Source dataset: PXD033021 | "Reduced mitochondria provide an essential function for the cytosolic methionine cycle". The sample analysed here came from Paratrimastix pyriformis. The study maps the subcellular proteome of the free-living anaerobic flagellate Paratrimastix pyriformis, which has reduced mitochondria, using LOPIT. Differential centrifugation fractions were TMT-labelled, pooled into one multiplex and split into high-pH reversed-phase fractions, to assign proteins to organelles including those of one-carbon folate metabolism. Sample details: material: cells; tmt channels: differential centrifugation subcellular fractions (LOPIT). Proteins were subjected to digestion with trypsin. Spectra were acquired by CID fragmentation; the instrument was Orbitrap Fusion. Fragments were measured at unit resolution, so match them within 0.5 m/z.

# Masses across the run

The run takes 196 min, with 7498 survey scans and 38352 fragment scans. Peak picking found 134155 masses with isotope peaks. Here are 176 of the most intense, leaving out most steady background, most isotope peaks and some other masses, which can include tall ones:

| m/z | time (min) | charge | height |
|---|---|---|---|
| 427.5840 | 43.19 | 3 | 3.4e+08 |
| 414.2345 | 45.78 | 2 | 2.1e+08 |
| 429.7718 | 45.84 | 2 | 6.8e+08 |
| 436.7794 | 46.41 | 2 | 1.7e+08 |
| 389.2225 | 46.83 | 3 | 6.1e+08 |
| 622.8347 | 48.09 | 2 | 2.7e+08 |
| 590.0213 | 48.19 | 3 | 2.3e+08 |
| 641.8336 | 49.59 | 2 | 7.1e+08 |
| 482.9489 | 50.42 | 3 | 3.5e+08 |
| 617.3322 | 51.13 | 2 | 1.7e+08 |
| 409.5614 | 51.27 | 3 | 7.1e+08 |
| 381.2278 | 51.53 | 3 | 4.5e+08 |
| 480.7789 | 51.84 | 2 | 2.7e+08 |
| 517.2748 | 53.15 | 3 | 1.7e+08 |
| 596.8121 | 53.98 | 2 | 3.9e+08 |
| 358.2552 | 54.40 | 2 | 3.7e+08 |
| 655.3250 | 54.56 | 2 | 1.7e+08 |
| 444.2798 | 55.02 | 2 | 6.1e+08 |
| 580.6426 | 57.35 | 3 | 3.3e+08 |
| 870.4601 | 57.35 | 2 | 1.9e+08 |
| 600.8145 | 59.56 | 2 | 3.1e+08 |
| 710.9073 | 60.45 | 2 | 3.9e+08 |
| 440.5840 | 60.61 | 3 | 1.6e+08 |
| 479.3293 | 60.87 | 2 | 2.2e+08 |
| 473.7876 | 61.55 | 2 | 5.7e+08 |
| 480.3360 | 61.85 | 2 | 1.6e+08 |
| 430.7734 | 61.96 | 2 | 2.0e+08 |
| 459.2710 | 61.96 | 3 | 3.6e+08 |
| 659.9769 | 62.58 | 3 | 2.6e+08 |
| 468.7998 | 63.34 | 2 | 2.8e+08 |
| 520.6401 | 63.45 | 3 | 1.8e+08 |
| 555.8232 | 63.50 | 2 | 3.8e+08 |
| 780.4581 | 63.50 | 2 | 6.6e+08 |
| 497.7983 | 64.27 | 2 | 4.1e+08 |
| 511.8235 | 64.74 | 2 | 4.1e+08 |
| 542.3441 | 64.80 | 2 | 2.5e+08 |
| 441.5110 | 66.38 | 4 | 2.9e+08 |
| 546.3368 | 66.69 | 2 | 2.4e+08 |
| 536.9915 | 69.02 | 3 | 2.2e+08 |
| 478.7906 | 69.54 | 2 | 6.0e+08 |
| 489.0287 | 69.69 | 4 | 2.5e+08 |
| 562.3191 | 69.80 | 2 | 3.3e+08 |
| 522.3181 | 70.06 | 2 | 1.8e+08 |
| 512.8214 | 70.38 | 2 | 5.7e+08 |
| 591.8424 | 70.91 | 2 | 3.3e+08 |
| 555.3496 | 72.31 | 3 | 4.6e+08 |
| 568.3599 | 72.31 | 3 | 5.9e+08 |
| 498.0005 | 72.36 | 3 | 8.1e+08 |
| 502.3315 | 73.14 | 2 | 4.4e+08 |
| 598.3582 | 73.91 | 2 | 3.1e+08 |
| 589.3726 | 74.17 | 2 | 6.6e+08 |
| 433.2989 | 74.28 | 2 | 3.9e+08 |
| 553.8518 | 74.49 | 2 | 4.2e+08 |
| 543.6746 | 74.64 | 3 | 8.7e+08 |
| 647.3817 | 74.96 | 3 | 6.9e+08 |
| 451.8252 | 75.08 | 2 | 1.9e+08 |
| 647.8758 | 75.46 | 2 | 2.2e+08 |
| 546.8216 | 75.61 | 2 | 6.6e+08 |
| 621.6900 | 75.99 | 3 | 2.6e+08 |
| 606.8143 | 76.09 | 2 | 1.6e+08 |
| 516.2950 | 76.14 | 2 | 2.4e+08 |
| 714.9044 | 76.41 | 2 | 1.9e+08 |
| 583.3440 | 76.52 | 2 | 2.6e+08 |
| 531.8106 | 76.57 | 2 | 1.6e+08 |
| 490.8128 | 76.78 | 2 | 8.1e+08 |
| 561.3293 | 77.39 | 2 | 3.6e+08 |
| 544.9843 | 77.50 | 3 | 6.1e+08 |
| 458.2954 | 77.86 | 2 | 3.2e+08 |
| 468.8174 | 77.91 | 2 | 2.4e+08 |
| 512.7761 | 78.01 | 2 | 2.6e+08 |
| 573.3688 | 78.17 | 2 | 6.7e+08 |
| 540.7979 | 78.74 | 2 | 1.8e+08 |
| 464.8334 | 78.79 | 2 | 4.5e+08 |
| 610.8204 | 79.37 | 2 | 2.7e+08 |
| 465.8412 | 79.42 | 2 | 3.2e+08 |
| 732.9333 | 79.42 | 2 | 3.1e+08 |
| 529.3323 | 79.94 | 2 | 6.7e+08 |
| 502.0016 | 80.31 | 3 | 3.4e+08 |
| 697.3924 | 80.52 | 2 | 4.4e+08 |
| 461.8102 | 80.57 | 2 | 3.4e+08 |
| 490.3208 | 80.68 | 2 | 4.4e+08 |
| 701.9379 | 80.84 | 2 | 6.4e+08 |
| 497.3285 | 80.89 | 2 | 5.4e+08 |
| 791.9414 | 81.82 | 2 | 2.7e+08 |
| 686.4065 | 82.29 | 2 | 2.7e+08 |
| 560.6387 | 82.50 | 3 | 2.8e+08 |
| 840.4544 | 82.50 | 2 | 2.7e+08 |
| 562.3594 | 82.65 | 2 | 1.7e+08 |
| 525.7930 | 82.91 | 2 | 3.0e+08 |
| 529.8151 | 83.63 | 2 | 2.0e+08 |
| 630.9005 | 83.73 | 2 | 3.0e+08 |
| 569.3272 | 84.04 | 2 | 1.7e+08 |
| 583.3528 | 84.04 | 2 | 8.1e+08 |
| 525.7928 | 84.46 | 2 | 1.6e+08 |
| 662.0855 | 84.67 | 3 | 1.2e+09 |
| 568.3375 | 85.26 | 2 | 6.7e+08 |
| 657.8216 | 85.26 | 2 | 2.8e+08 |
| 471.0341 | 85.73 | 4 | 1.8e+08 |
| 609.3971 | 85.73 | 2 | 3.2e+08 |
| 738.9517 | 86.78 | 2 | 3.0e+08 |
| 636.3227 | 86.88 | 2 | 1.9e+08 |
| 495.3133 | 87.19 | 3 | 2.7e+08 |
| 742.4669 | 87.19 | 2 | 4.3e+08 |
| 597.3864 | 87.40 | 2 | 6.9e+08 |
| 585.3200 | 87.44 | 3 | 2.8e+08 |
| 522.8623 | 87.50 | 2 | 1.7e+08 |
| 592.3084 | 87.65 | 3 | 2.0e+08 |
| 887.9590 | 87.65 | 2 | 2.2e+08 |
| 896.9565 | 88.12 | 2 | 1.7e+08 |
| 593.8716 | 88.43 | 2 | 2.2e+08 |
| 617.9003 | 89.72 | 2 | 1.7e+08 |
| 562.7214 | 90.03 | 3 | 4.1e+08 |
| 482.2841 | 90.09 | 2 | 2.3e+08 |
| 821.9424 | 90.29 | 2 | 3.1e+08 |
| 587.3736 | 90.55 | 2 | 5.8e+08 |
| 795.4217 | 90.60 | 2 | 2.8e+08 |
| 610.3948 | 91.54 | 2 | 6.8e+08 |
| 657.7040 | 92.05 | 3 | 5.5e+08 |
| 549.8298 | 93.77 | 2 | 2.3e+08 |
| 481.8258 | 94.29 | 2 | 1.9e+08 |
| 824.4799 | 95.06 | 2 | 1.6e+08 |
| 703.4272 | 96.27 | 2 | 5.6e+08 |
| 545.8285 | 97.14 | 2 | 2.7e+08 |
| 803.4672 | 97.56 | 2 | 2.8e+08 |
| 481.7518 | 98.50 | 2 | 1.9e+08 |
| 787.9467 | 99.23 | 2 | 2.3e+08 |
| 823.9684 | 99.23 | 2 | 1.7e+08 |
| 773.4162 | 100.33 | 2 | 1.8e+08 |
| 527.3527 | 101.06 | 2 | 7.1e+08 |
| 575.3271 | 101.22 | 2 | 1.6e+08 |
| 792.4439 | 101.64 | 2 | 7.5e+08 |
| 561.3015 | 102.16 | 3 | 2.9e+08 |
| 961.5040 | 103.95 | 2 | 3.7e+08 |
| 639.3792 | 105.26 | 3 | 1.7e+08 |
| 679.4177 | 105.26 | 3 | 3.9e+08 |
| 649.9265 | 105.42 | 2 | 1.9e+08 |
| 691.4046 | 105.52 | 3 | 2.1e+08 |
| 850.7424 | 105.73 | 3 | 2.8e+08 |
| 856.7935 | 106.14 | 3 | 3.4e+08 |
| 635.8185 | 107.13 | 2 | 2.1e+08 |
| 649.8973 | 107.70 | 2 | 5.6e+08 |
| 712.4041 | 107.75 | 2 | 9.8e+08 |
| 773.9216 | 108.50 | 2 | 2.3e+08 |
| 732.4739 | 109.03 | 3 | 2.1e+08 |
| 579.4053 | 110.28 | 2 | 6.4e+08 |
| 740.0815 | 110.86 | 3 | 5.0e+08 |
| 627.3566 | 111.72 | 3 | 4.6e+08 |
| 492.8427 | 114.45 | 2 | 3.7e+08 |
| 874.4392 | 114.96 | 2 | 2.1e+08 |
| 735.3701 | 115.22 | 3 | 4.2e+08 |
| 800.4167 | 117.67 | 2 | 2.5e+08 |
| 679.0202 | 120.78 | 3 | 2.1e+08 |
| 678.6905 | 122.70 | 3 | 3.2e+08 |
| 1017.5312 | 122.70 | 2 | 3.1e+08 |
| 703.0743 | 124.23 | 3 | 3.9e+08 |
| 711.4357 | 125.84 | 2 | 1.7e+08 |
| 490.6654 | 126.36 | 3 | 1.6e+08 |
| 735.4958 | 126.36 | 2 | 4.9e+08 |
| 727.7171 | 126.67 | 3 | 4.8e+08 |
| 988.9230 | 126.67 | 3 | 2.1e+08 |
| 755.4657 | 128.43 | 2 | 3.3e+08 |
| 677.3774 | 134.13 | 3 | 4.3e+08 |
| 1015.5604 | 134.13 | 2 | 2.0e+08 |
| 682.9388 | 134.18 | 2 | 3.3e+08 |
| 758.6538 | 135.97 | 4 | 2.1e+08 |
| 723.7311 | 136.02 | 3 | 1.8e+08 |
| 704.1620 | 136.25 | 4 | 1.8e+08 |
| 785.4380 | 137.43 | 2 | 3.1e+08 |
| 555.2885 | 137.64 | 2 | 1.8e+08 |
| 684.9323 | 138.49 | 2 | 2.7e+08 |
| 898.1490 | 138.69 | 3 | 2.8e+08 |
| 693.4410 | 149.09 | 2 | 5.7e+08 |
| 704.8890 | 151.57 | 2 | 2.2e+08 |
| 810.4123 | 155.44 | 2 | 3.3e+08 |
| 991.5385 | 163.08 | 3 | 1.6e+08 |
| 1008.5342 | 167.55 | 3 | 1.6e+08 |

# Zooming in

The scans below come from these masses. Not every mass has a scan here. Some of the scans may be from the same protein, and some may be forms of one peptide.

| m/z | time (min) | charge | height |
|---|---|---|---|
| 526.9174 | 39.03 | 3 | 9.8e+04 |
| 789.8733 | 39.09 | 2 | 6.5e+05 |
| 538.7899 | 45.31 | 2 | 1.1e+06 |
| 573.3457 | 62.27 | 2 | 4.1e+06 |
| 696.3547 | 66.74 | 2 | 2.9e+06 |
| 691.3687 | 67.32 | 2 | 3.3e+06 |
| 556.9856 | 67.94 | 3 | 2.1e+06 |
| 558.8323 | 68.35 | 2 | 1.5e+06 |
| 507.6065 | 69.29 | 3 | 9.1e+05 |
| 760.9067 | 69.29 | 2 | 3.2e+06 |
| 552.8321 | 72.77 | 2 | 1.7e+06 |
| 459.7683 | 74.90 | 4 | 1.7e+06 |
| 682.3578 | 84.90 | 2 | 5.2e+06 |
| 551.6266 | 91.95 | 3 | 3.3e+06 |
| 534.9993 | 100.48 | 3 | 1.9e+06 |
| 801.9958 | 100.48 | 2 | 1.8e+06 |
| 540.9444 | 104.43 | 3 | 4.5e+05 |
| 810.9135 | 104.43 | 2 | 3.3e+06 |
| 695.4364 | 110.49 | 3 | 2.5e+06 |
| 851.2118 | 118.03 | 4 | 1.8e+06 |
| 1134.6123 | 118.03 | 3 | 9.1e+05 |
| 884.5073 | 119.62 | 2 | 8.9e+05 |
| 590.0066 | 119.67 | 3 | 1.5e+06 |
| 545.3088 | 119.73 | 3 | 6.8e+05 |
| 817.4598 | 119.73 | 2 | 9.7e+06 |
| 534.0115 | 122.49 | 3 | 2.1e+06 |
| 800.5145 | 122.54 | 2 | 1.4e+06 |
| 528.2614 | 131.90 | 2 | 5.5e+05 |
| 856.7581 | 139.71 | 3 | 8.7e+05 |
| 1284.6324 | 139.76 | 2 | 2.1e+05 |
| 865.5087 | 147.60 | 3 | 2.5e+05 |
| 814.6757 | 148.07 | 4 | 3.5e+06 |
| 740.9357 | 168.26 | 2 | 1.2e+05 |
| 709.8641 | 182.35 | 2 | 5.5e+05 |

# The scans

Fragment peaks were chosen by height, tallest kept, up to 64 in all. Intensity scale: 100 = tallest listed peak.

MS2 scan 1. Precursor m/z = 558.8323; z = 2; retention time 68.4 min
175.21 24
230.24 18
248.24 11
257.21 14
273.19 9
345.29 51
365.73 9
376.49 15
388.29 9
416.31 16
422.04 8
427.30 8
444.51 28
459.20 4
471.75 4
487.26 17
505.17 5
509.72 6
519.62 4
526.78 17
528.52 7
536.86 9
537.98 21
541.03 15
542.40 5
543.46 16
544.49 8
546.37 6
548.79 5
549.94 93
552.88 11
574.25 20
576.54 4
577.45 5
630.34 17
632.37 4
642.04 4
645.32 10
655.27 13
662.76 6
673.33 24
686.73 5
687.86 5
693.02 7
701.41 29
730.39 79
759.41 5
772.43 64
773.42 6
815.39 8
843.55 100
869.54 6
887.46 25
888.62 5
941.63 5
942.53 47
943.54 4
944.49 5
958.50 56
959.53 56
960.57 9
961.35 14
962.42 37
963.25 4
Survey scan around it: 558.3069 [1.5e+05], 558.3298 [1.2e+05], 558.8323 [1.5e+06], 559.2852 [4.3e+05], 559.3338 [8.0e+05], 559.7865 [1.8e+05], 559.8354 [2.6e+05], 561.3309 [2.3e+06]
Interpretation: (tmt)-DAASVGLVR [very high]
Peak annotations:
  175.21 y1
  257.21 y2-NH3
  345.29 b1
  388.29 a2
  416.31 b2
  427.30 y4-NH3
  459.20 a3
  487.26 b3
  543.46 y5
  546.37 a4
  549.94 p-H2O^2
  574.25 b4
  630.34 y6
  655.27 b5-H2O
  673.33 b5
  701.41 y7
  730.39 b6
  772.43 y8
  773.42 y8 M+1
  843.55 b7
  942.53 b8
  943.54 b8 M+1

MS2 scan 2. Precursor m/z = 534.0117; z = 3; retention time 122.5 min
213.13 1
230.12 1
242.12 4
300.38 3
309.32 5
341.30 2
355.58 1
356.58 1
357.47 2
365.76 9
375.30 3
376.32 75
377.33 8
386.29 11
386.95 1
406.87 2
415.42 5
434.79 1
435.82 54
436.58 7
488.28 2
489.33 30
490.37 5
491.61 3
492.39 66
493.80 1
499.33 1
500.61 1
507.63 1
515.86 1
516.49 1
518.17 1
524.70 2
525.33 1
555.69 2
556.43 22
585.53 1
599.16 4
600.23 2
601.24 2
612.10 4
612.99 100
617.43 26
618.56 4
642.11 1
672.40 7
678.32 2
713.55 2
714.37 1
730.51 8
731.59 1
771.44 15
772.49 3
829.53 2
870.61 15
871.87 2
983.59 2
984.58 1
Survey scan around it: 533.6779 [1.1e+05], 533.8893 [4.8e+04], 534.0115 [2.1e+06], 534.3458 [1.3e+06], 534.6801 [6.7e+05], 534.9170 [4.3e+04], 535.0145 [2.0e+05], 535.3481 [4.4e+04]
Interpretation: (tmt)-SNLGAVVLQLK(tmt) [very high]
Peak annotations:
  309.32 y3^2
  365.76 y4^2
  376.32 y1
  377.33 y1 M+1
  386.29 b6^2
  415.42 y5^2
  435.82 b7^2
  489.33 y2
  490.37 y2 M+1
  492.39 b8^2
  556.43 b9^2
  612.99 b10^2
  617.43 y3
  618.56 y3 M+1
  672.40 b5
  730.51 y4
  731.59 y4 M+1
  771.44 b6
  772.49 b6 M+1
  829.53 y5
  870.61 b7
  983.59 b8
  984.58 b8 M+1

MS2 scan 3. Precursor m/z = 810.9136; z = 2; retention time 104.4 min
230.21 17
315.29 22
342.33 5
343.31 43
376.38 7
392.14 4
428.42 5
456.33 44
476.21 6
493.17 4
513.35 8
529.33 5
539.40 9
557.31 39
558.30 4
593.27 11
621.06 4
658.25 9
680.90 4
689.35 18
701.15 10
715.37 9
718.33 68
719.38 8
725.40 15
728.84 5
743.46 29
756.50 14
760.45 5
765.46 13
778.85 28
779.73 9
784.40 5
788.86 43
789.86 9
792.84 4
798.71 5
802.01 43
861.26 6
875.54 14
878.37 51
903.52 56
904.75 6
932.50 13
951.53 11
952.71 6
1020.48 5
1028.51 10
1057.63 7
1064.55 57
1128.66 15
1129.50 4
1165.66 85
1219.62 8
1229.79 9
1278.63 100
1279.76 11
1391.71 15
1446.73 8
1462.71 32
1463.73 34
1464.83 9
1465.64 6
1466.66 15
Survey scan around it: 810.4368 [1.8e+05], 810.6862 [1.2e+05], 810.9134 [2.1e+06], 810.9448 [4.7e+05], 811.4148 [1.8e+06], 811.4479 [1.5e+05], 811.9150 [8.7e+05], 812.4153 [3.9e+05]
Interpretation: (tmt)-ILTWC(cam)PGATGC(cam)R [very high]
Peak annotations:
  315.29 a1
  343.31 b1
  392.14 y3
  428.42 a2
  456.33 b2
  476.21 y4-NH3
  493.17 y4
  529.33 a3
  539.40 b3-H2O
  557.31 b3
  558.30 b3 M+1
  718.33 y7
  719.38 y7 M+1
  725.40 b4-H2O
  743.46 b4
  802.01 p-H2O^2
  861.26 y8-NH3
  875.54 a5
  878.37 y8
  903.52 b5
  1057.63 b7
  1064.55 y9
  1128.66 b8
  1129.50 b8 M+1
  1165.66 y10
  1229.79 b9
  1278.63 y11
  1279.76 y11 M+1
  1446.73 b11

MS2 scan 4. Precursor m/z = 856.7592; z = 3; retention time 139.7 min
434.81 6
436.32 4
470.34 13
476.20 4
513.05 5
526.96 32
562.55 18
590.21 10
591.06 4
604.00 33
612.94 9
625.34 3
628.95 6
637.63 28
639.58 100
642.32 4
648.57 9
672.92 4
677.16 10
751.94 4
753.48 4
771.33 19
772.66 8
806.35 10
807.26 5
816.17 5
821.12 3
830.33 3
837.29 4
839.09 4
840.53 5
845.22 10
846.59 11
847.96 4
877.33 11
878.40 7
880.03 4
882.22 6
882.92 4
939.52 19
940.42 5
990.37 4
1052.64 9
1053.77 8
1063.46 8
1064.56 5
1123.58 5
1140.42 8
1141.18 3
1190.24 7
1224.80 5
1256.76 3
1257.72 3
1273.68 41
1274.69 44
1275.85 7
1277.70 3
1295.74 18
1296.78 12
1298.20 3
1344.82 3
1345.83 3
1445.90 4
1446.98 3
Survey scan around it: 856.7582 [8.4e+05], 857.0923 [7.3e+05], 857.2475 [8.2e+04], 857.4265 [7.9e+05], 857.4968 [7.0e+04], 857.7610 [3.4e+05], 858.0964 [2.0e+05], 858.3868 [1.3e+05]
Interpretation: (tmt)-DPAEEPAIATAPLWAESNWDR [very high]
Peak annotations:
  470.34 b7^2
  476.20 y3
  526.96 b8^2
  562.55 b9^2
  590.21 y4
  591.06 y4 M+1
  604.00 b10-H2O^2
  612.94 b10^2
  637.63 y10^2
  639.58 b11-H2O^2
  642.32 b4
  648.57 b11^2
  672.92 y11^2
  677.16 y5
  771.33 b5
  806.35 y6
  807.26 y6 M+1
  846.59 b14^2
  877.33 y7
  878.40 y7 M+1
  882.22 b15^2
  939.52 b7
  940.42 b7 M+1
  1052.64 b8
  1053.77 b8 M+1
  1063.46 y8
  1064.56 y8 M+1
  1123.58 b9
  1224.80 b10
  1273.68 y10
  1277.70 b11-H2O
  1295.74 b11
  1296.78 b11 M+1
  1344.82 y11
  1345.83 y11 M+1

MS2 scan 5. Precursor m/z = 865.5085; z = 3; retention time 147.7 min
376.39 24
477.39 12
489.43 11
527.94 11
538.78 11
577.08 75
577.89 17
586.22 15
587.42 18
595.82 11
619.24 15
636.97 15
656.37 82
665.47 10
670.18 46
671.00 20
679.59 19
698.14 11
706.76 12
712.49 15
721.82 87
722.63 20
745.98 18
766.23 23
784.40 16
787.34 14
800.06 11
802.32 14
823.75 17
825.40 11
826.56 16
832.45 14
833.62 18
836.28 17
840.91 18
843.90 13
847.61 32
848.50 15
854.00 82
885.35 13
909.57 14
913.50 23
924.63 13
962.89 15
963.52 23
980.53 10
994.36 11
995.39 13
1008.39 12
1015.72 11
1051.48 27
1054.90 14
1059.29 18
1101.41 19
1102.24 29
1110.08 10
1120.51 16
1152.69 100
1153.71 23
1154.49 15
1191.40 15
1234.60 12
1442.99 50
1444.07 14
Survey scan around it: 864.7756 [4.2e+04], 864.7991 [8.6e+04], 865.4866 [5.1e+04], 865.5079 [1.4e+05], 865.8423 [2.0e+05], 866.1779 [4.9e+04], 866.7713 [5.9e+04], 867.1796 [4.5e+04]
Interpretation: (tmt)-GVTVSIANTVTGIPAASGVPILTAR [high]
Peak annotations:
  577.08 y12^2
  586.22 b4
  656.37 b12-H2O^2
  665.47 b12^2
  670.18 y6
  671.00 y6 M+1
  712.49 y15^2
  721.82 b13^2
  826.56 y8
  885.35 b17^2
  913.50 y9
  963.52 b19^2
  1054.90 y22^2
  1059.29 b21-H2O^2
  1152.69 y12
  1442.99 b13
  1444.07 b13 M+1

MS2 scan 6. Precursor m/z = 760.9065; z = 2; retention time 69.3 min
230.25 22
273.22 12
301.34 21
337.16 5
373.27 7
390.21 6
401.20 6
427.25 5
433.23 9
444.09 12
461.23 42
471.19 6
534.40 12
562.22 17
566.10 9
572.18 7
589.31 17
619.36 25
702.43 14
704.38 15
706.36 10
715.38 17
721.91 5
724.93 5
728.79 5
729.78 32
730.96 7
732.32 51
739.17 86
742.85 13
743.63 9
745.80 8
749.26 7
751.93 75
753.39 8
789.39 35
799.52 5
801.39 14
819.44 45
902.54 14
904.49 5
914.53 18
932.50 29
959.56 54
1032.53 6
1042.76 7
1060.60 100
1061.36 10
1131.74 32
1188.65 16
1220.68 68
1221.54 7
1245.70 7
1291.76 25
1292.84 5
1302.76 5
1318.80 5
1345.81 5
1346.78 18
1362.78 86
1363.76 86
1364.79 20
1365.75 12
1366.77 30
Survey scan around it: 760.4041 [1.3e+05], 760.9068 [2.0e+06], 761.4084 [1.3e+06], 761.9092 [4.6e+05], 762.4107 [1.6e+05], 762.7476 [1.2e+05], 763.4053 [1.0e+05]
Interpretation: (tmt)-AC(cam)TGLSLQAGGTR [very high]
Peak annotations:
  273.22 a1
  301.34 b1
  373.27 y4-NH3
  390.21 y4
  433.23 a2
  461.23 y5 or b2
  534.40 a3
  562.22 b3
  589.31 y6
  619.36 b4
  702.43 y7
  704.38 a5
  715.38 b5-NH3
  732.32 b5
  751.93 p-H2O^2
  789.39 y8
  801.39 b6-H2O
  819.44 b6
  902.54 y9
  904.49 a7
  914.53 b7-H2O
  932.50 b7
  959.56 y10
  1032.53 a8
  1060.60 y11
  1131.74 b9
  1188.65 b10
  1220.68 y12
  1221.54 y12 M+1
  1245.70 b11
  1318.80 a12
  1346.78 b12

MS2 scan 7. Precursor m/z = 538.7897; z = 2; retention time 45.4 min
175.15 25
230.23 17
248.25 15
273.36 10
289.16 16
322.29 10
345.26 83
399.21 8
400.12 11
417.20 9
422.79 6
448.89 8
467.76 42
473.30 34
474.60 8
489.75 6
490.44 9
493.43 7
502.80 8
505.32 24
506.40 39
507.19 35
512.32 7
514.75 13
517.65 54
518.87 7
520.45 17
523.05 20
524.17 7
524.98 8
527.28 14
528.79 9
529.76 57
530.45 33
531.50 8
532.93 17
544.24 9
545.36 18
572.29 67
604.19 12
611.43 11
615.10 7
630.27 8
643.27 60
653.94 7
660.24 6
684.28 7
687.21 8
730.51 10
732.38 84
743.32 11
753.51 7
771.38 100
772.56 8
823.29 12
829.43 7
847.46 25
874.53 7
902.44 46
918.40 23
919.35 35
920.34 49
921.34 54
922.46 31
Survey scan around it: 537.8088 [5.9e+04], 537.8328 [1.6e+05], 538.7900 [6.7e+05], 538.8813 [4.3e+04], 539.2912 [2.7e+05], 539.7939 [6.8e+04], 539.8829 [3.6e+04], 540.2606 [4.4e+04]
Interpretation: (tmt)-DQVAQMR [very high]
Peak annotations:
  175.15 y1
  289.16 y2-NH3
  345.26 b1
  417.20 y3-NH3
  473.30 b2
  505.32 y4
  529.76 p-H2O^2
  544.24 a3
  572.29 b3
  604.19 y5
  643.27 b4
  732.38 y6
  753.51 b5-H2O
  771.38 b5
  772.56 b5 M+1
  874.53 a6
  902.44 b6

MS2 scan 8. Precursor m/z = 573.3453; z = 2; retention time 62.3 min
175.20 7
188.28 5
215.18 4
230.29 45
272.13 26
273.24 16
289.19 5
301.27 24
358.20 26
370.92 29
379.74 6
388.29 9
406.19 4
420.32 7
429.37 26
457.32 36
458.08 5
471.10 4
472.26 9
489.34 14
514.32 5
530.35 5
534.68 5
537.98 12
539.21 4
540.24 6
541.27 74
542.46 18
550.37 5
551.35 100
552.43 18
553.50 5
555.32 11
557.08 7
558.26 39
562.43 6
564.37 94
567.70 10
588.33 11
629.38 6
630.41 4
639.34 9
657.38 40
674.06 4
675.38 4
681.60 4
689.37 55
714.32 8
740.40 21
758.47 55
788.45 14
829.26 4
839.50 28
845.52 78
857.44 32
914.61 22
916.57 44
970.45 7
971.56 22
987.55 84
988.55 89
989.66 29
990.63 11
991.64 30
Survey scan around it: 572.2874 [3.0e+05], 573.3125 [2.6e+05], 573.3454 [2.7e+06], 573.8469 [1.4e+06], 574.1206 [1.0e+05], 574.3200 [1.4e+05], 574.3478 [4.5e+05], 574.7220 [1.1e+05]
Interpretation: (tmt)-AGVTVTVGGR [very high]
Peak annotations:
  175.20 y1
  215.18 y2-NH3
  272.13 y3-NH3
  289.19 y3
  301.27 b1
  358.20 b2
  388.29 y4
  429.37 a3
  457.32 b3
  472.26 y5-NH3
  489.34 y5
  530.35 a4
  540.24 b4-H2O
  558.26 b4
  564.37 p-H2O^2
  588.33 y6
  629.38 a5
  639.34 b5-H2O
  657.38 b5
  689.37 y7
  740.40 b6-H2O
  758.47 b6
  788.45 y8
  839.50 b7-H2O
  845.52 y9
  857.44 b7
  914.61 b8
  971.56 b9

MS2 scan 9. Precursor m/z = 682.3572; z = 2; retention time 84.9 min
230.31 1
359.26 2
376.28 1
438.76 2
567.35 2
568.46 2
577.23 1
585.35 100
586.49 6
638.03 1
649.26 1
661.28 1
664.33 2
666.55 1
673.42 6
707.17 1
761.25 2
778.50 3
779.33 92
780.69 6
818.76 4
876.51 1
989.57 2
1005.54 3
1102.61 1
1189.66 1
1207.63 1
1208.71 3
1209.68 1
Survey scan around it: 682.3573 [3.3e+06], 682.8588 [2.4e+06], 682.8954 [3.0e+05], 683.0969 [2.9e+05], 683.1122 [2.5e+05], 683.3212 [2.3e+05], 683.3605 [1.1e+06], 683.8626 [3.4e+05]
Interpretation: (tmt)-ESMSDPLLSR [very high]
Peak annotations:
  359.26 b1
  567.35 y5-H2O
  585.35 y5
  586.49 y5 M+1
  664.33 b4
  673.42 p-H2O^2
  761.25 b5-H2O
  779.33 b5
  876.51 b6
  989.57 b7
  1005.54 y9
  1102.61 b8
  1189.66 b9

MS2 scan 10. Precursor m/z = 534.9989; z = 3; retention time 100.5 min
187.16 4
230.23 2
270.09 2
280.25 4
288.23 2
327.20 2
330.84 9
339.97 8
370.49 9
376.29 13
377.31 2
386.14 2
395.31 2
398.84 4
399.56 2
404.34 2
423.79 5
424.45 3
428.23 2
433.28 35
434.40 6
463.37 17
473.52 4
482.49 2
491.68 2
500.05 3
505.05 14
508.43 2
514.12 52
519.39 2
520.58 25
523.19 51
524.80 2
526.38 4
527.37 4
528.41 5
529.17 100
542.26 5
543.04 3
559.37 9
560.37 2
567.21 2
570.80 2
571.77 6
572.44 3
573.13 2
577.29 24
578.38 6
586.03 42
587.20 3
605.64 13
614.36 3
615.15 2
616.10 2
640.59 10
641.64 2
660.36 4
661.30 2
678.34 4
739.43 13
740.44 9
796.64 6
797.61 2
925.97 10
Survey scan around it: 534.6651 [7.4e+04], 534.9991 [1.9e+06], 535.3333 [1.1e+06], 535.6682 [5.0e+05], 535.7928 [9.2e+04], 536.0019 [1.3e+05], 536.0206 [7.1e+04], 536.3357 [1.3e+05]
Interpretation: (tmt)-VVVLVGETGSGK(tmt) [very high]
Peak annotations:
  370.49 b5^2
  376.29 y1
  377.31 y1 M+1
  398.84 b6^2
  428.23 b2
  433.28 y2
  434.40 y2 M+1
  463.37 b7^2
  482.49 y8^2
  505.05 b8-H2O^2
  514.12 b8^2
  520.58 y3
  527.37 b3
  529.17 p-H2O^3
  559.37 y4-H2O
  577.29 y4
  578.38 y4 M+1
  586.03 b10^2
  605.64 b11-H2O^2
  614.36 b11^2
  640.59 b4
  641.64 b4 M+1
  660.36 y5-H2O
  661.30 y5-H2O M+1
  678.34 y5
  739.43 b5
  796.64 b6
  797.61 b6 M+1

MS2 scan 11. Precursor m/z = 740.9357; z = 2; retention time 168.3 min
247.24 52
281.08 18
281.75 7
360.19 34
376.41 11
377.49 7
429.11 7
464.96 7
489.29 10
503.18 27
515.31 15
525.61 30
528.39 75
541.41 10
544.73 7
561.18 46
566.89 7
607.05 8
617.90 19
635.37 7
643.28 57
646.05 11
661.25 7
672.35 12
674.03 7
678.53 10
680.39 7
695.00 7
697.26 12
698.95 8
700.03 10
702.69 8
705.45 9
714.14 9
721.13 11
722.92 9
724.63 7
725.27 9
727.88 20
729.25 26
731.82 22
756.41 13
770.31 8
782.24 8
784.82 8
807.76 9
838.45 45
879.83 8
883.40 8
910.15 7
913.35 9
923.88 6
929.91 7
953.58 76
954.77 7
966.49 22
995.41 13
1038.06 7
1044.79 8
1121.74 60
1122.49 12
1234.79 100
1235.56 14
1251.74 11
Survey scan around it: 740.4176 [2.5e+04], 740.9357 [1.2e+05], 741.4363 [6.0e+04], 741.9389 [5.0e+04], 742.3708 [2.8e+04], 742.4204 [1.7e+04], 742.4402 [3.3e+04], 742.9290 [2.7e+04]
Interpretation: unassigned

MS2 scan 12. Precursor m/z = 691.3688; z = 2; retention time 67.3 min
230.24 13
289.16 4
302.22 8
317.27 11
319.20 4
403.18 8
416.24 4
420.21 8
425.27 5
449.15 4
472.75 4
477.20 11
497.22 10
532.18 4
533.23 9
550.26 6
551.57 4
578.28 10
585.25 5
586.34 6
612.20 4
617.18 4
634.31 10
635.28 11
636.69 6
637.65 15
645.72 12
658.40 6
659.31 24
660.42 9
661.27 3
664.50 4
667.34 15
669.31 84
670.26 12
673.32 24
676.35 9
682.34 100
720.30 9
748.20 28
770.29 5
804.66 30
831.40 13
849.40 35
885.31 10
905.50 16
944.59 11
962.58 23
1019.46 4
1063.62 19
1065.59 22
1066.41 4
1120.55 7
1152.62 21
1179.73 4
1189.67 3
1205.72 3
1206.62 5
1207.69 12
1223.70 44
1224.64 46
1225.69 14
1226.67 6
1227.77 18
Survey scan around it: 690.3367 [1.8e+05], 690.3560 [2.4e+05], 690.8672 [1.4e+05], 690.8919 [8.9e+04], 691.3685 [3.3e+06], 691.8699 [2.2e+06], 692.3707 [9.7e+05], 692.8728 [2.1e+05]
Interpretation: (tmt)-SC(cam)TGLTLTGSR [very high]
Peak annotations:
  289.16 a1
  302.22 y3-NH3
  317.27 b1
  319.20 y3
  403.18 y4-NH3 or y8^2
  420.21 y4
  449.15 a2
  477.20 b2
  533.23 y5 or y10^2
  550.26 a3
  578.28 b3
  634.31 y6
  635.28 b4
  682.34 p-H2O^2
  804.66 y8
  831.40 b6-H2O
  849.40 b6
  905.50 y9
  944.59 b7-H2O
  962.58 b7
  1063.62 b8
  1065.59 y10
  1066.41 y10 M+1
  1120.55 b9
  1179.73 a10
  1189.67 b10-H2O
  1207.69 b10

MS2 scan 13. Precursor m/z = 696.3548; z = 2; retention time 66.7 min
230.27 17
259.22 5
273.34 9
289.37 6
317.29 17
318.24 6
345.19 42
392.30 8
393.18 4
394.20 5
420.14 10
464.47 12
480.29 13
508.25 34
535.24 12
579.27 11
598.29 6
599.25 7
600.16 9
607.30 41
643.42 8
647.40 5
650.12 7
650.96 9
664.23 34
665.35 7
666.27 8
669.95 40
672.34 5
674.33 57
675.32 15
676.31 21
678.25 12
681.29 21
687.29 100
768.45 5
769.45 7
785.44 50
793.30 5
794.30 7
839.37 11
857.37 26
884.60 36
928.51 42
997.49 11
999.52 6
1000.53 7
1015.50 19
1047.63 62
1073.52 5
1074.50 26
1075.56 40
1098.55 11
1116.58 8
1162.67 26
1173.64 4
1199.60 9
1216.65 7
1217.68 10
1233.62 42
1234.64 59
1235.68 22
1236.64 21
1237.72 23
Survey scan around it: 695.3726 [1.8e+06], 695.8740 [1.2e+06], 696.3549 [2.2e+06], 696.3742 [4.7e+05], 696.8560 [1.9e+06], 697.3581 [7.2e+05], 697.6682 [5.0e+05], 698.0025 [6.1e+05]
Interpretation: (tmt)-DYVSYASTTR [very high]
Peak annotations:
  317.29 a1
  345.19 b1
  480.29 a2
  508.25 b2
  535.24 y5
  579.27 a3
  607.30 b3
  666.27 a4
  676.31 b4-H2O
  681.29 y6-NH3
  687.29 p-H2O^2
  768.45 y7-NH3
  785.44 y7
  839.37 b5-H2O
  857.37 b5
  884.60 y8
  928.51 b6
  997.49 b7-H2O
  1015.50 b7
  1047.63 y9
  1098.55 b8-H2O
  1116.58 b8
  1199.60 b9-H2O
  1217.68 b9

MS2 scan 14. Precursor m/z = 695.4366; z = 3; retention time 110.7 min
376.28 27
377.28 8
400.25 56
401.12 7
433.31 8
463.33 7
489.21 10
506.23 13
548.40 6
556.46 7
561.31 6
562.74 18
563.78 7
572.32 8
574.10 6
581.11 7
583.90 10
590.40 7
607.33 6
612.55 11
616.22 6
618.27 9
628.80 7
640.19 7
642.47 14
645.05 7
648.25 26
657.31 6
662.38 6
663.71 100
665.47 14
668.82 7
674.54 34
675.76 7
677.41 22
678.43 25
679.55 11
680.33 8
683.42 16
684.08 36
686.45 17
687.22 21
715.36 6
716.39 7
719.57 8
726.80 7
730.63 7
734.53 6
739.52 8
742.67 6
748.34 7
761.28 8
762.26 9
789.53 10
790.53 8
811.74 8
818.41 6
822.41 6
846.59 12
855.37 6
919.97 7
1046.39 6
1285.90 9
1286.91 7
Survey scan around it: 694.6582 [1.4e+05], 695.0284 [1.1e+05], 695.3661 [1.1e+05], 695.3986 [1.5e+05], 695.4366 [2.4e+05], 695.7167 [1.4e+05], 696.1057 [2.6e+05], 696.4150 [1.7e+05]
Interpretation: (tmt)-K(tmt)PDPDIVALSTLK(tmt) [very high]
Peak annotations:
  376.28 y1
  377.28 y1 M+1
  400.25 b3^2
  489.21 y2
  506.23 b5^2
  562.74 b6^2
  572.32 y3-H2O
  590.40 y3
  612.55 b7^2
  648.25 b8^2
  677.41 y4
  789.53 b11-H2O^2
  1285.90 y10
  1286.91 y10 M+1

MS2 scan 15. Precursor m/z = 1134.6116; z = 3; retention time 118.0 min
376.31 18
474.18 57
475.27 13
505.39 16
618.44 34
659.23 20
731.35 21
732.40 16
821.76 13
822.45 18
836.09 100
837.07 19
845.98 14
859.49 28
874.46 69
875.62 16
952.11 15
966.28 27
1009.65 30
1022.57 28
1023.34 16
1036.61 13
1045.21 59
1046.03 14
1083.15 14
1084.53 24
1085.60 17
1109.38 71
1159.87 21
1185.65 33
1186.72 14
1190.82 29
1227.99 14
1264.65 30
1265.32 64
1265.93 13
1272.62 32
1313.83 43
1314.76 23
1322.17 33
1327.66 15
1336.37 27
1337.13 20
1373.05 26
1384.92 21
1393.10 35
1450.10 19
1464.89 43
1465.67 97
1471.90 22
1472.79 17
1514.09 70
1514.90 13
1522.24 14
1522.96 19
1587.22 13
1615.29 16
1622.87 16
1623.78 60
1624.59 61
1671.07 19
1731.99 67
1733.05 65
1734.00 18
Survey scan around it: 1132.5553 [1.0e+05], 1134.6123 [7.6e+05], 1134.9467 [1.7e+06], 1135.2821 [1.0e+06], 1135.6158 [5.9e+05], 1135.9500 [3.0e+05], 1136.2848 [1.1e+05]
Interpretation: (tmt)-EDGQTNPLTQK(tmt)PYSAQYYQILEK(tmt) [very high]
Peak annotations:
  376.31 y1
  474.18 b2
  475.27 b2 M+1
  505.39 y2
  618.44 y3
  659.23 b4
  731.35 y4
  836.09 b11^2
  859.49 y5
  874.46 b6
  875.62 b6 M+1
  966.28 b13^2
  1009.65 b14^2
  1022.57 y6
  1045.21 y13^2 or b15^2
  1084.53 b8
  1085.60 b8 M+1
  1109.38 y14^2 or b16^2
  1159.87 y15^2
  1185.65 y7 or b9
  1190.82 b17^2
  1264.65 y17^2
  1272.62 b18^2
  1313.83 y8
  1314.76 y8 M+1
  1322.17 y18^2
  1336.37 b19^2
  1384.92 y9
  1393.10 b20^2
  1464.89 y21^2
  1471.90 y10
  1472.79 y10 M+1
  1514.09 b22^2
  1522.24 y22^2
  1671.07 b11
  1731.99 y12
  1733.05 y12 M+1

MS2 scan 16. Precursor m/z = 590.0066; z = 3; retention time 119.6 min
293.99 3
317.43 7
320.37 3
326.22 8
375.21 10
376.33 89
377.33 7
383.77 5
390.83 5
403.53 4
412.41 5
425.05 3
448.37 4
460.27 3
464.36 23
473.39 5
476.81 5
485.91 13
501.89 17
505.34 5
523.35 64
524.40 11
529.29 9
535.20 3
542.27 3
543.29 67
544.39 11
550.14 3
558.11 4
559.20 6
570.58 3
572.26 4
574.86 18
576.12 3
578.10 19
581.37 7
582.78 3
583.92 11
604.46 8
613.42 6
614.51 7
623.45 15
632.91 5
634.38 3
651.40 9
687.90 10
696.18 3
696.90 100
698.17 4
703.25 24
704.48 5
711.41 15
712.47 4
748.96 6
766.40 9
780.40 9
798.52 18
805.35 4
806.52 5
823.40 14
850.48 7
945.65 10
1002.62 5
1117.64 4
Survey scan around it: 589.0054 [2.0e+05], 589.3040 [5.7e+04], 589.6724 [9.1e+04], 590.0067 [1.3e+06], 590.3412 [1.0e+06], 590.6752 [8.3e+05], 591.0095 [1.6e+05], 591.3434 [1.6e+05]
Interpretation: (tmt)-TLVPASFGDQFK(tmt) [very high]
Peak annotations:
  326.22 y3^2
  376.33 y1
  377.33 y1 M+1
  464.36 b7-H2O^2
  473.39 b7^2
  485.91 y6^2
  501.89 b8^2
  505.34 y2-H2O
  523.35 y2
  524.40 y2 M+1
  529.29 y7^2
  543.29 b3
  544.39 b3 M+1
  583.92 p-H2O^3
  613.42 y9^2
  623.45 b10^2
  634.38 y3-NH3
  651.40 y3
  687.90 b11-H2O^2
  696.90 b11^2
  711.41 b5
  712.47 b5 M+1
  766.40 y4
  780.40 b6-H2O
  798.52 b6
  823.40 y5
  945.65 b7
  1002.62 b8
  1117.64 b9

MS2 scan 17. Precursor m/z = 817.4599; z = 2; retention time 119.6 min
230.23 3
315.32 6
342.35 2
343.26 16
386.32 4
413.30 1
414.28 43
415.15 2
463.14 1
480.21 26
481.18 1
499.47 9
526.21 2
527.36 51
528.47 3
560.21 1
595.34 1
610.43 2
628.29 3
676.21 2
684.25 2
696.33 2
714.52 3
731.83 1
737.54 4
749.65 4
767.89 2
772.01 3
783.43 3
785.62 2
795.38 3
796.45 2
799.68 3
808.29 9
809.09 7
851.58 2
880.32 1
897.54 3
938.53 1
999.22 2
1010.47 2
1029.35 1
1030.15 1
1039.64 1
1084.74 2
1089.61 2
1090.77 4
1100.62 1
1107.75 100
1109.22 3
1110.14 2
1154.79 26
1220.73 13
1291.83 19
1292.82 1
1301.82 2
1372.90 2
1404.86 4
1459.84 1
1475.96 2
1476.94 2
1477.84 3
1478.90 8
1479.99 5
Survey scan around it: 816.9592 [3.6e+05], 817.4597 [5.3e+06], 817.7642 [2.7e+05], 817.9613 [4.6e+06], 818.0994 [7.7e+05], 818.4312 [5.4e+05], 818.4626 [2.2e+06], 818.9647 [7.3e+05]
Interpretation: (tmt)-LAIPLNSTDFASR [very high]
Peak annotations:
  343.26 b1
  386.32 a2
  414.28 b2
  415.15 b2 M+1
  480.21 y4
  481.18 y4 M+1
  499.47 a3
  527.36 b3
  528.47 b3 M+1
  737.54 b5
  783.43 y7
  808.29 p-H2O^2
  851.58 b6
  897.54 y8
  1010.47 y9
  1089.61 y10-H2O
  1107.75 y10
  1154.79 b9
  1220.73 y11
  1291.83 y12
  1292.82 y12 M+1
  1301.82 b10
  1372.90 b11

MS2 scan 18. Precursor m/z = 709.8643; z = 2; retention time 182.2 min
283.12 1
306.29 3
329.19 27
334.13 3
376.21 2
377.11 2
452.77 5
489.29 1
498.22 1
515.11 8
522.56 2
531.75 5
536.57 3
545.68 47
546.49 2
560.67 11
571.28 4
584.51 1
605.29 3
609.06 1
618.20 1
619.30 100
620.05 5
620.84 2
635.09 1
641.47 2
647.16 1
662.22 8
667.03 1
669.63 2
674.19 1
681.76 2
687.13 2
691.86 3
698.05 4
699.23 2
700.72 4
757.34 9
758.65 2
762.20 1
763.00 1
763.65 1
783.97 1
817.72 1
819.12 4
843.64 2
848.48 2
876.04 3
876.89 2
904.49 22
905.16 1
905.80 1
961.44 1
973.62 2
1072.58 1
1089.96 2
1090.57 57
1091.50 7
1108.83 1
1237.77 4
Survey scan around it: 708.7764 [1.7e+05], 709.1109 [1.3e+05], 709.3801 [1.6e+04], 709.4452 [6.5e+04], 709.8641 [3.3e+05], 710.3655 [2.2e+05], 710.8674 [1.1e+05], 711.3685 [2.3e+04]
Interpretation: (tmt)-VEIGEFWFY [very high]
Peak annotations:
  329.19 b1 or y2
  515.11 y3
  571.28 b3
  662.22 y4
  757.34 b5
  904.49 b6
  1090.57 y8 or b7
  1237.77 b8

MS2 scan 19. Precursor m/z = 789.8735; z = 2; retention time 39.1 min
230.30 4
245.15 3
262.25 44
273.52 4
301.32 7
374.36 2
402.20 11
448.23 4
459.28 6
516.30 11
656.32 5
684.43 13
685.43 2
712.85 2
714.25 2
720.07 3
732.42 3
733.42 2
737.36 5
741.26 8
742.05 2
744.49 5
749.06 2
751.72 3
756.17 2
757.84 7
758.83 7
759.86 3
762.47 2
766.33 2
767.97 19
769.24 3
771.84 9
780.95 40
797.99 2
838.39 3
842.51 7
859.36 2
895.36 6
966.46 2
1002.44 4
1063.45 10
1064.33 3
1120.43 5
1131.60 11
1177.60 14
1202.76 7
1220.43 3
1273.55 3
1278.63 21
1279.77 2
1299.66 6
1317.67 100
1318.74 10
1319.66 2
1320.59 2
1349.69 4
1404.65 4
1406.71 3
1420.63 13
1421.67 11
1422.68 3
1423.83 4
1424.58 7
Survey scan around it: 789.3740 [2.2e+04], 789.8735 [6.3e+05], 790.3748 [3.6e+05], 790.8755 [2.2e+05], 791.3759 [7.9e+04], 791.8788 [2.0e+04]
Interpretation: (tmt)-ATGGPAGTC(cam)EADSR [very high]
Peak annotations:
  245.15 y2-NH3
  262.25 y2
  301.32 b1
  374.36 a2
  402.20 b2
  448.23 y4
  459.28 b3
  516.30 b4
  684.43 b6
  685.43 b6 M+1
  737.36 y6
  780.95 p-H2O^2
  838.39 y7
  842.51 b8
  895.36 y8
  966.46 y9
  1002.44 b9
  1063.45 y10
  1064.33 y10 M+1
  1120.43 y11
  1131.60 b10
  1177.60 y12
  1202.76 b11
  1278.63 y13
  1279.77 y13 M+1
  1299.66 b12-H2O
  1317.67 b12
  1318.74 b12 M+1
  1404.65 b13

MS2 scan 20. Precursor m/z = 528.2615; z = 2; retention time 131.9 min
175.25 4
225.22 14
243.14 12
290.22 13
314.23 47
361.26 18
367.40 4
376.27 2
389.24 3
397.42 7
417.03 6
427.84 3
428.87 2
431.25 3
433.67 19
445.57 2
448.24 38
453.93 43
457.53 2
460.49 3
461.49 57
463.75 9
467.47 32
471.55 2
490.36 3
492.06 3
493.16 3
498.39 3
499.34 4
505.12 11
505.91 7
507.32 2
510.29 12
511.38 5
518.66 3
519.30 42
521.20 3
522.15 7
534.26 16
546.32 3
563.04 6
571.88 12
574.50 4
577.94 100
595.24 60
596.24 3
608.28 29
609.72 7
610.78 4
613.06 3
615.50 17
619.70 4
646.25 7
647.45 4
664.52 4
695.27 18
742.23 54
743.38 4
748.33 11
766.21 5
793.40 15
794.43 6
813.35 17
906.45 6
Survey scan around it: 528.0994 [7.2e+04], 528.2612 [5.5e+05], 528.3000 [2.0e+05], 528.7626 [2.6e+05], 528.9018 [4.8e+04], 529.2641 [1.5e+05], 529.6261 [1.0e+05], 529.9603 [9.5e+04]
Interpretation: (ac)-SIAFFSADR [very high]
Peak annotations:
  175.25 y1
  225.22 b2-H2O
  243.14 b2
  290.22 y2
  314.23 b3
  361.26 y3
  431.25 y4-NH3
  448.24 y4
  461.49 b4
  463.75 y8^2
  519.30 p-H2O^2
  595.24 y5
  596.24 y5 M+1
  608.28 b5
  695.27 b6
  742.23 y6
  743.38 y6 M+1
  748.33 b7-H2O
  813.35 y7

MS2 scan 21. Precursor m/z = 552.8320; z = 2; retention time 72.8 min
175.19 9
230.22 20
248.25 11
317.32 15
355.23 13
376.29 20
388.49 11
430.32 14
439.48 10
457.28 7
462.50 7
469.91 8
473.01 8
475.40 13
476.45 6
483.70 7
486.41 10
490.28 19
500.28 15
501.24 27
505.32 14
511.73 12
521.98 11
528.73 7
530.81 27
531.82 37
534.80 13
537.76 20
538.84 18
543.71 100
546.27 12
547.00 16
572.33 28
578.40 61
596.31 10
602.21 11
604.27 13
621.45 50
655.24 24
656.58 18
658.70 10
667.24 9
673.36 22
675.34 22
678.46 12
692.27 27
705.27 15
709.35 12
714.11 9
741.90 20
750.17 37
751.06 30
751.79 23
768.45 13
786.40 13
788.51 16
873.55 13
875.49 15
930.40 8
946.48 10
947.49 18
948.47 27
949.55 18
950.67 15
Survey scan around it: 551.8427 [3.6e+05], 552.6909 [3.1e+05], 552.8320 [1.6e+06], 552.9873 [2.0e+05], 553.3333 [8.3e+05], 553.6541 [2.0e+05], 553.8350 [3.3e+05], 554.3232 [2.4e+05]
Interpretation: (tmt)-SLAATLSGR [very high]
Peak annotations:
  175.19 y1
  317.32 b1
  430.32 b2
  501.24 b3
  543.71 p-H2O^2
  572.33 b4
  604.27 y6
  673.36 b5
  675.34 y7
  768.45 b6-H2O
  786.40 b6
  788.51 y8
  873.55 b7
  930.40 b8

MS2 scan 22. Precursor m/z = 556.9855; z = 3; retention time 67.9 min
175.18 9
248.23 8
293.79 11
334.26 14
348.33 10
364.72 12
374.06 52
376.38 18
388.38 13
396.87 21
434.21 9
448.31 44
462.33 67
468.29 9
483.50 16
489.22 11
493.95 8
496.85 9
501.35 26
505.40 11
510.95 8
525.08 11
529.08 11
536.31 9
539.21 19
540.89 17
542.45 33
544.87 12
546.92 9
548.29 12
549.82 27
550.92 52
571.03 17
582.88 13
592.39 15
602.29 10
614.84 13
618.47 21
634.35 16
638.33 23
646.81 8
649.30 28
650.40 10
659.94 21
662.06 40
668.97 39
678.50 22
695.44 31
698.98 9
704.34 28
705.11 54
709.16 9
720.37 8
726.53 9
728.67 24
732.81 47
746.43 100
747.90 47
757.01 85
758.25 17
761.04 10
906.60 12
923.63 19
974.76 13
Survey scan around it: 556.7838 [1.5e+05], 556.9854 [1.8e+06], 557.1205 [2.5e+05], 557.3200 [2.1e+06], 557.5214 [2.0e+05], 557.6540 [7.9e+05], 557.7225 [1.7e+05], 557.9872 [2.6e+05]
Interpretation: (tmt)-VRPLPMPGSATASR [very high]
Peak annotations:
  175.18 y1
  348.33 b4^2
  374.06 y8^2
  396.87 b5^2
  434.21 y4
  462.33 b6^2
  468.29 b2-NH3
  505.40 y5
  510.95 b7^2
  539.21 b8^2
  550.92 p-H2O^3
  582.88 b9^2
  592.39 y6
  618.47 b10^2
  649.30 y7
  650.40 y7 M+1
  668.97 b11^2
  678.50 b4-NH3
  695.44 b4
  704.34 b12^2
  746.43 y8
  747.90 b13^2
  906.60 b6-NH3
  923.63 b6

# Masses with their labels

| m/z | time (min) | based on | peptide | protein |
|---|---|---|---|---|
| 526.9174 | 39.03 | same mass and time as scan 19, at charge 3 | (tmt)-ATGGPAGTC(cam)EADSR | Nicastrin (A0ABQ8UHS9) |
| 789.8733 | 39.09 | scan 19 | (tmt)-ATGGPAGTC(cam)EADSR | Nicastrin (A0ABQ8UHS9) |
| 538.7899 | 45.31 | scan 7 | (tmt)-DQVAQMR | Phosphatidylinositol glycan anchor biosynthesis class U protein (A0ABQ8UVR3) |
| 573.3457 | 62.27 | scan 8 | (tmt)-AGVTVTVGGR | Zymogen granule membrane glycoprotein (A0ABQ8UT05) |
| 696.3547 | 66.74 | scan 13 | (tmt)-DYVSYASTTR | Zymogen granule membrane glycoprotein (A0ABQ8UT05) |
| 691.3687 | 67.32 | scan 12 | (tmt)-SC(cam)TGLTLTGSR | Zymogen granule membrane glycoprotein (A0ABQ8UT05) |
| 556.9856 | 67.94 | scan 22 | (tmt)-VRPLPMPGSATASR | RNA helicase (A0ABQ8UVB4) |
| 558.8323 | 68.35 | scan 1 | (tmt)-DAASVGLVR | Phosphatidylinositol glycan anchor biosynthesis class U protein (A0ABQ8UVR3) |
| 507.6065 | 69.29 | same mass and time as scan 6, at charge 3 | (tmt)-AC(cam)TGLSLQAGGTR | Zymogen granule membrane glycoprotein (A0ABQ8UT05) |
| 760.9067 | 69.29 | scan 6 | (tmt)-AC(cam)TGLSLQAGGTR | Zymogen granule membrane glycoprotein (A0ABQ8UT05) |
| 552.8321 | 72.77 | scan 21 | (tmt)-SLAATLSGR | Phosphatidylinositol glycan anchor biosynthesis class U protein (A0ABQ8UVR3) |
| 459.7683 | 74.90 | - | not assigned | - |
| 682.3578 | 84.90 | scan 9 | (tmt)-ESMSDPLLSR | RNA helicase (A0ABQ8UVB4) |
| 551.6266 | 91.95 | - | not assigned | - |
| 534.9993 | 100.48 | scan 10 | (tmt)-VVVLVGETGSGK(tmt) | RNA helicase (A0ABQ8UVB4) |
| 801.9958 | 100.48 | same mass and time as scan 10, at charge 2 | (tmt)-VVVLVGETGSGK(tmt) | RNA helicase (A0ABQ8UVB4) |
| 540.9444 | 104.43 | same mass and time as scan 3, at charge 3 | (tmt)-ILTWC(cam)PGATGC(cam)R | Zymogen granule membrane glycoprotein (A0ABQ8UT05) |
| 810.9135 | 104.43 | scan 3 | (tmt)-ILTWC(cam)PGATGC(cam)R | Zymogen granule membrane glycoprotein (A0ABQ8UT05) |
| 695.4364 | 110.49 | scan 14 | (tmt)-K(tmt)PDPDIVALSTLK(tmt) | FHA domain-containing protein (A0ABQ8UT94) |
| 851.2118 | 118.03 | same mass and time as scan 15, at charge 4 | (tmt)-EDGQTNPLTQK(tmt)PYSAQYYQILEK(tmt) | RNA helicase (A0ABQ8UVB4) |
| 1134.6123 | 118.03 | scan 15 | (tmt)-EDGQTNPLTQK(tmt)PYSAQYYQILEK(tmt) | RNA helicase (A0ABQ8UVB4) |
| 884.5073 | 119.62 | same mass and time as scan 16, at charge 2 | (tmt)-TLVPASFGDQFK(tmt) | Phosphatidylinositol glycan anchor biosynthesis class U protein (A0ABQ8UVR3) |
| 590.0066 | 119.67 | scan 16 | (tmt)-TLVPASFGDQFK(tmt) | Phosphatidylinositol glycan anchor biosynthesis class U protein (A0ABQ8UVR3) |
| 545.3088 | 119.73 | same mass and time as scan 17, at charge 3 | (tmt)-LAIPLNSTDFASR | RNA helicase (A0ABQ8UVB4) |
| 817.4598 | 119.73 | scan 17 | (tmt)-LAIPLNSTDFASR | RNA helicase (A0ABQ8UVB4) |
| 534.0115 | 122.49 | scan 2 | (tmt)-SNLGAVVLQLK(tmt) | RNA helicase (A0ABQ8UVB4) |
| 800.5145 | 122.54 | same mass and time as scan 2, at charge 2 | (tmt)-SNLGAVVLQLK(tmt) | RNA helicase (A0ABQ8UVB4) |
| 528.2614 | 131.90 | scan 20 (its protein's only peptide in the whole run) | (ac)-SIAFFSADR | Regulatory-associated protein of mTOR (A0ABQ8V0Q0) (rests on one peptide) |
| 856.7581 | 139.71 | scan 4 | (tmt)-DPAEEPAIATAPLWAESNWDR | Nicastrin (A0ABQ8UHS9) |
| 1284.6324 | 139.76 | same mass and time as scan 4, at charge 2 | (tmt)-DPAEEPAIATAPLWAESNWDR | Nicastrin (A0ABQ8UHS9) |
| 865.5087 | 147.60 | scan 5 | (tmt)-GVTVSIANTVTGIPAASGVPILTAR | a variant or close relative of Zymogen granule membrane glycoprotein (A0ABQ8UT05) |
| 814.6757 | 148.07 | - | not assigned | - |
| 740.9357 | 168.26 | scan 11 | not assigned | - |
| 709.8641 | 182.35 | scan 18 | (tmt)-VEIGEFWFY | FHA domain-containing protein (A0ABQ8UT94) |

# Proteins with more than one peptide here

- Scans 1, 7, 16 and 21: 4 peptides of Phosphatidylinositol glycan anchor biosynthesis class U protein (PAPYR_446, A0ABQ8UVR3). These scans cover residues 101-109, 1637-1648, 1707-1715 and 1777-1783 of its 2279 residues.
- Scans 2, 9, 10, 15, 17 and 22: 6 peptides of RNA helicase (PAPYR_278, A0ABQ8UVB4). These scans cover residues 1076-1098, 1120-1131, 1208-1217, 1469-1479, 1635-1647 and 1753-1766 of its 1791 residues.
- Scans 3, 5, 6, 8, 12 and 13: 6 peptides of Zymogen granule membrane glycoprotein (PAPYR_1452, A0ABQ8UT05) or of its close relatives.
- Scans 4 and 19: 2 peptides of Nicastrin (PAPYR_5294, A0ABQ8UHS9). These scans cover residues 525-538 and 578-598 of its 644 residues.
- Scans 14 and 18: 2 peptides of FHA domain-containing protein (PAPYR_1221, A0ABQ8UT94). These scans cover residues 31-43 and 97-105 of its 153 residues.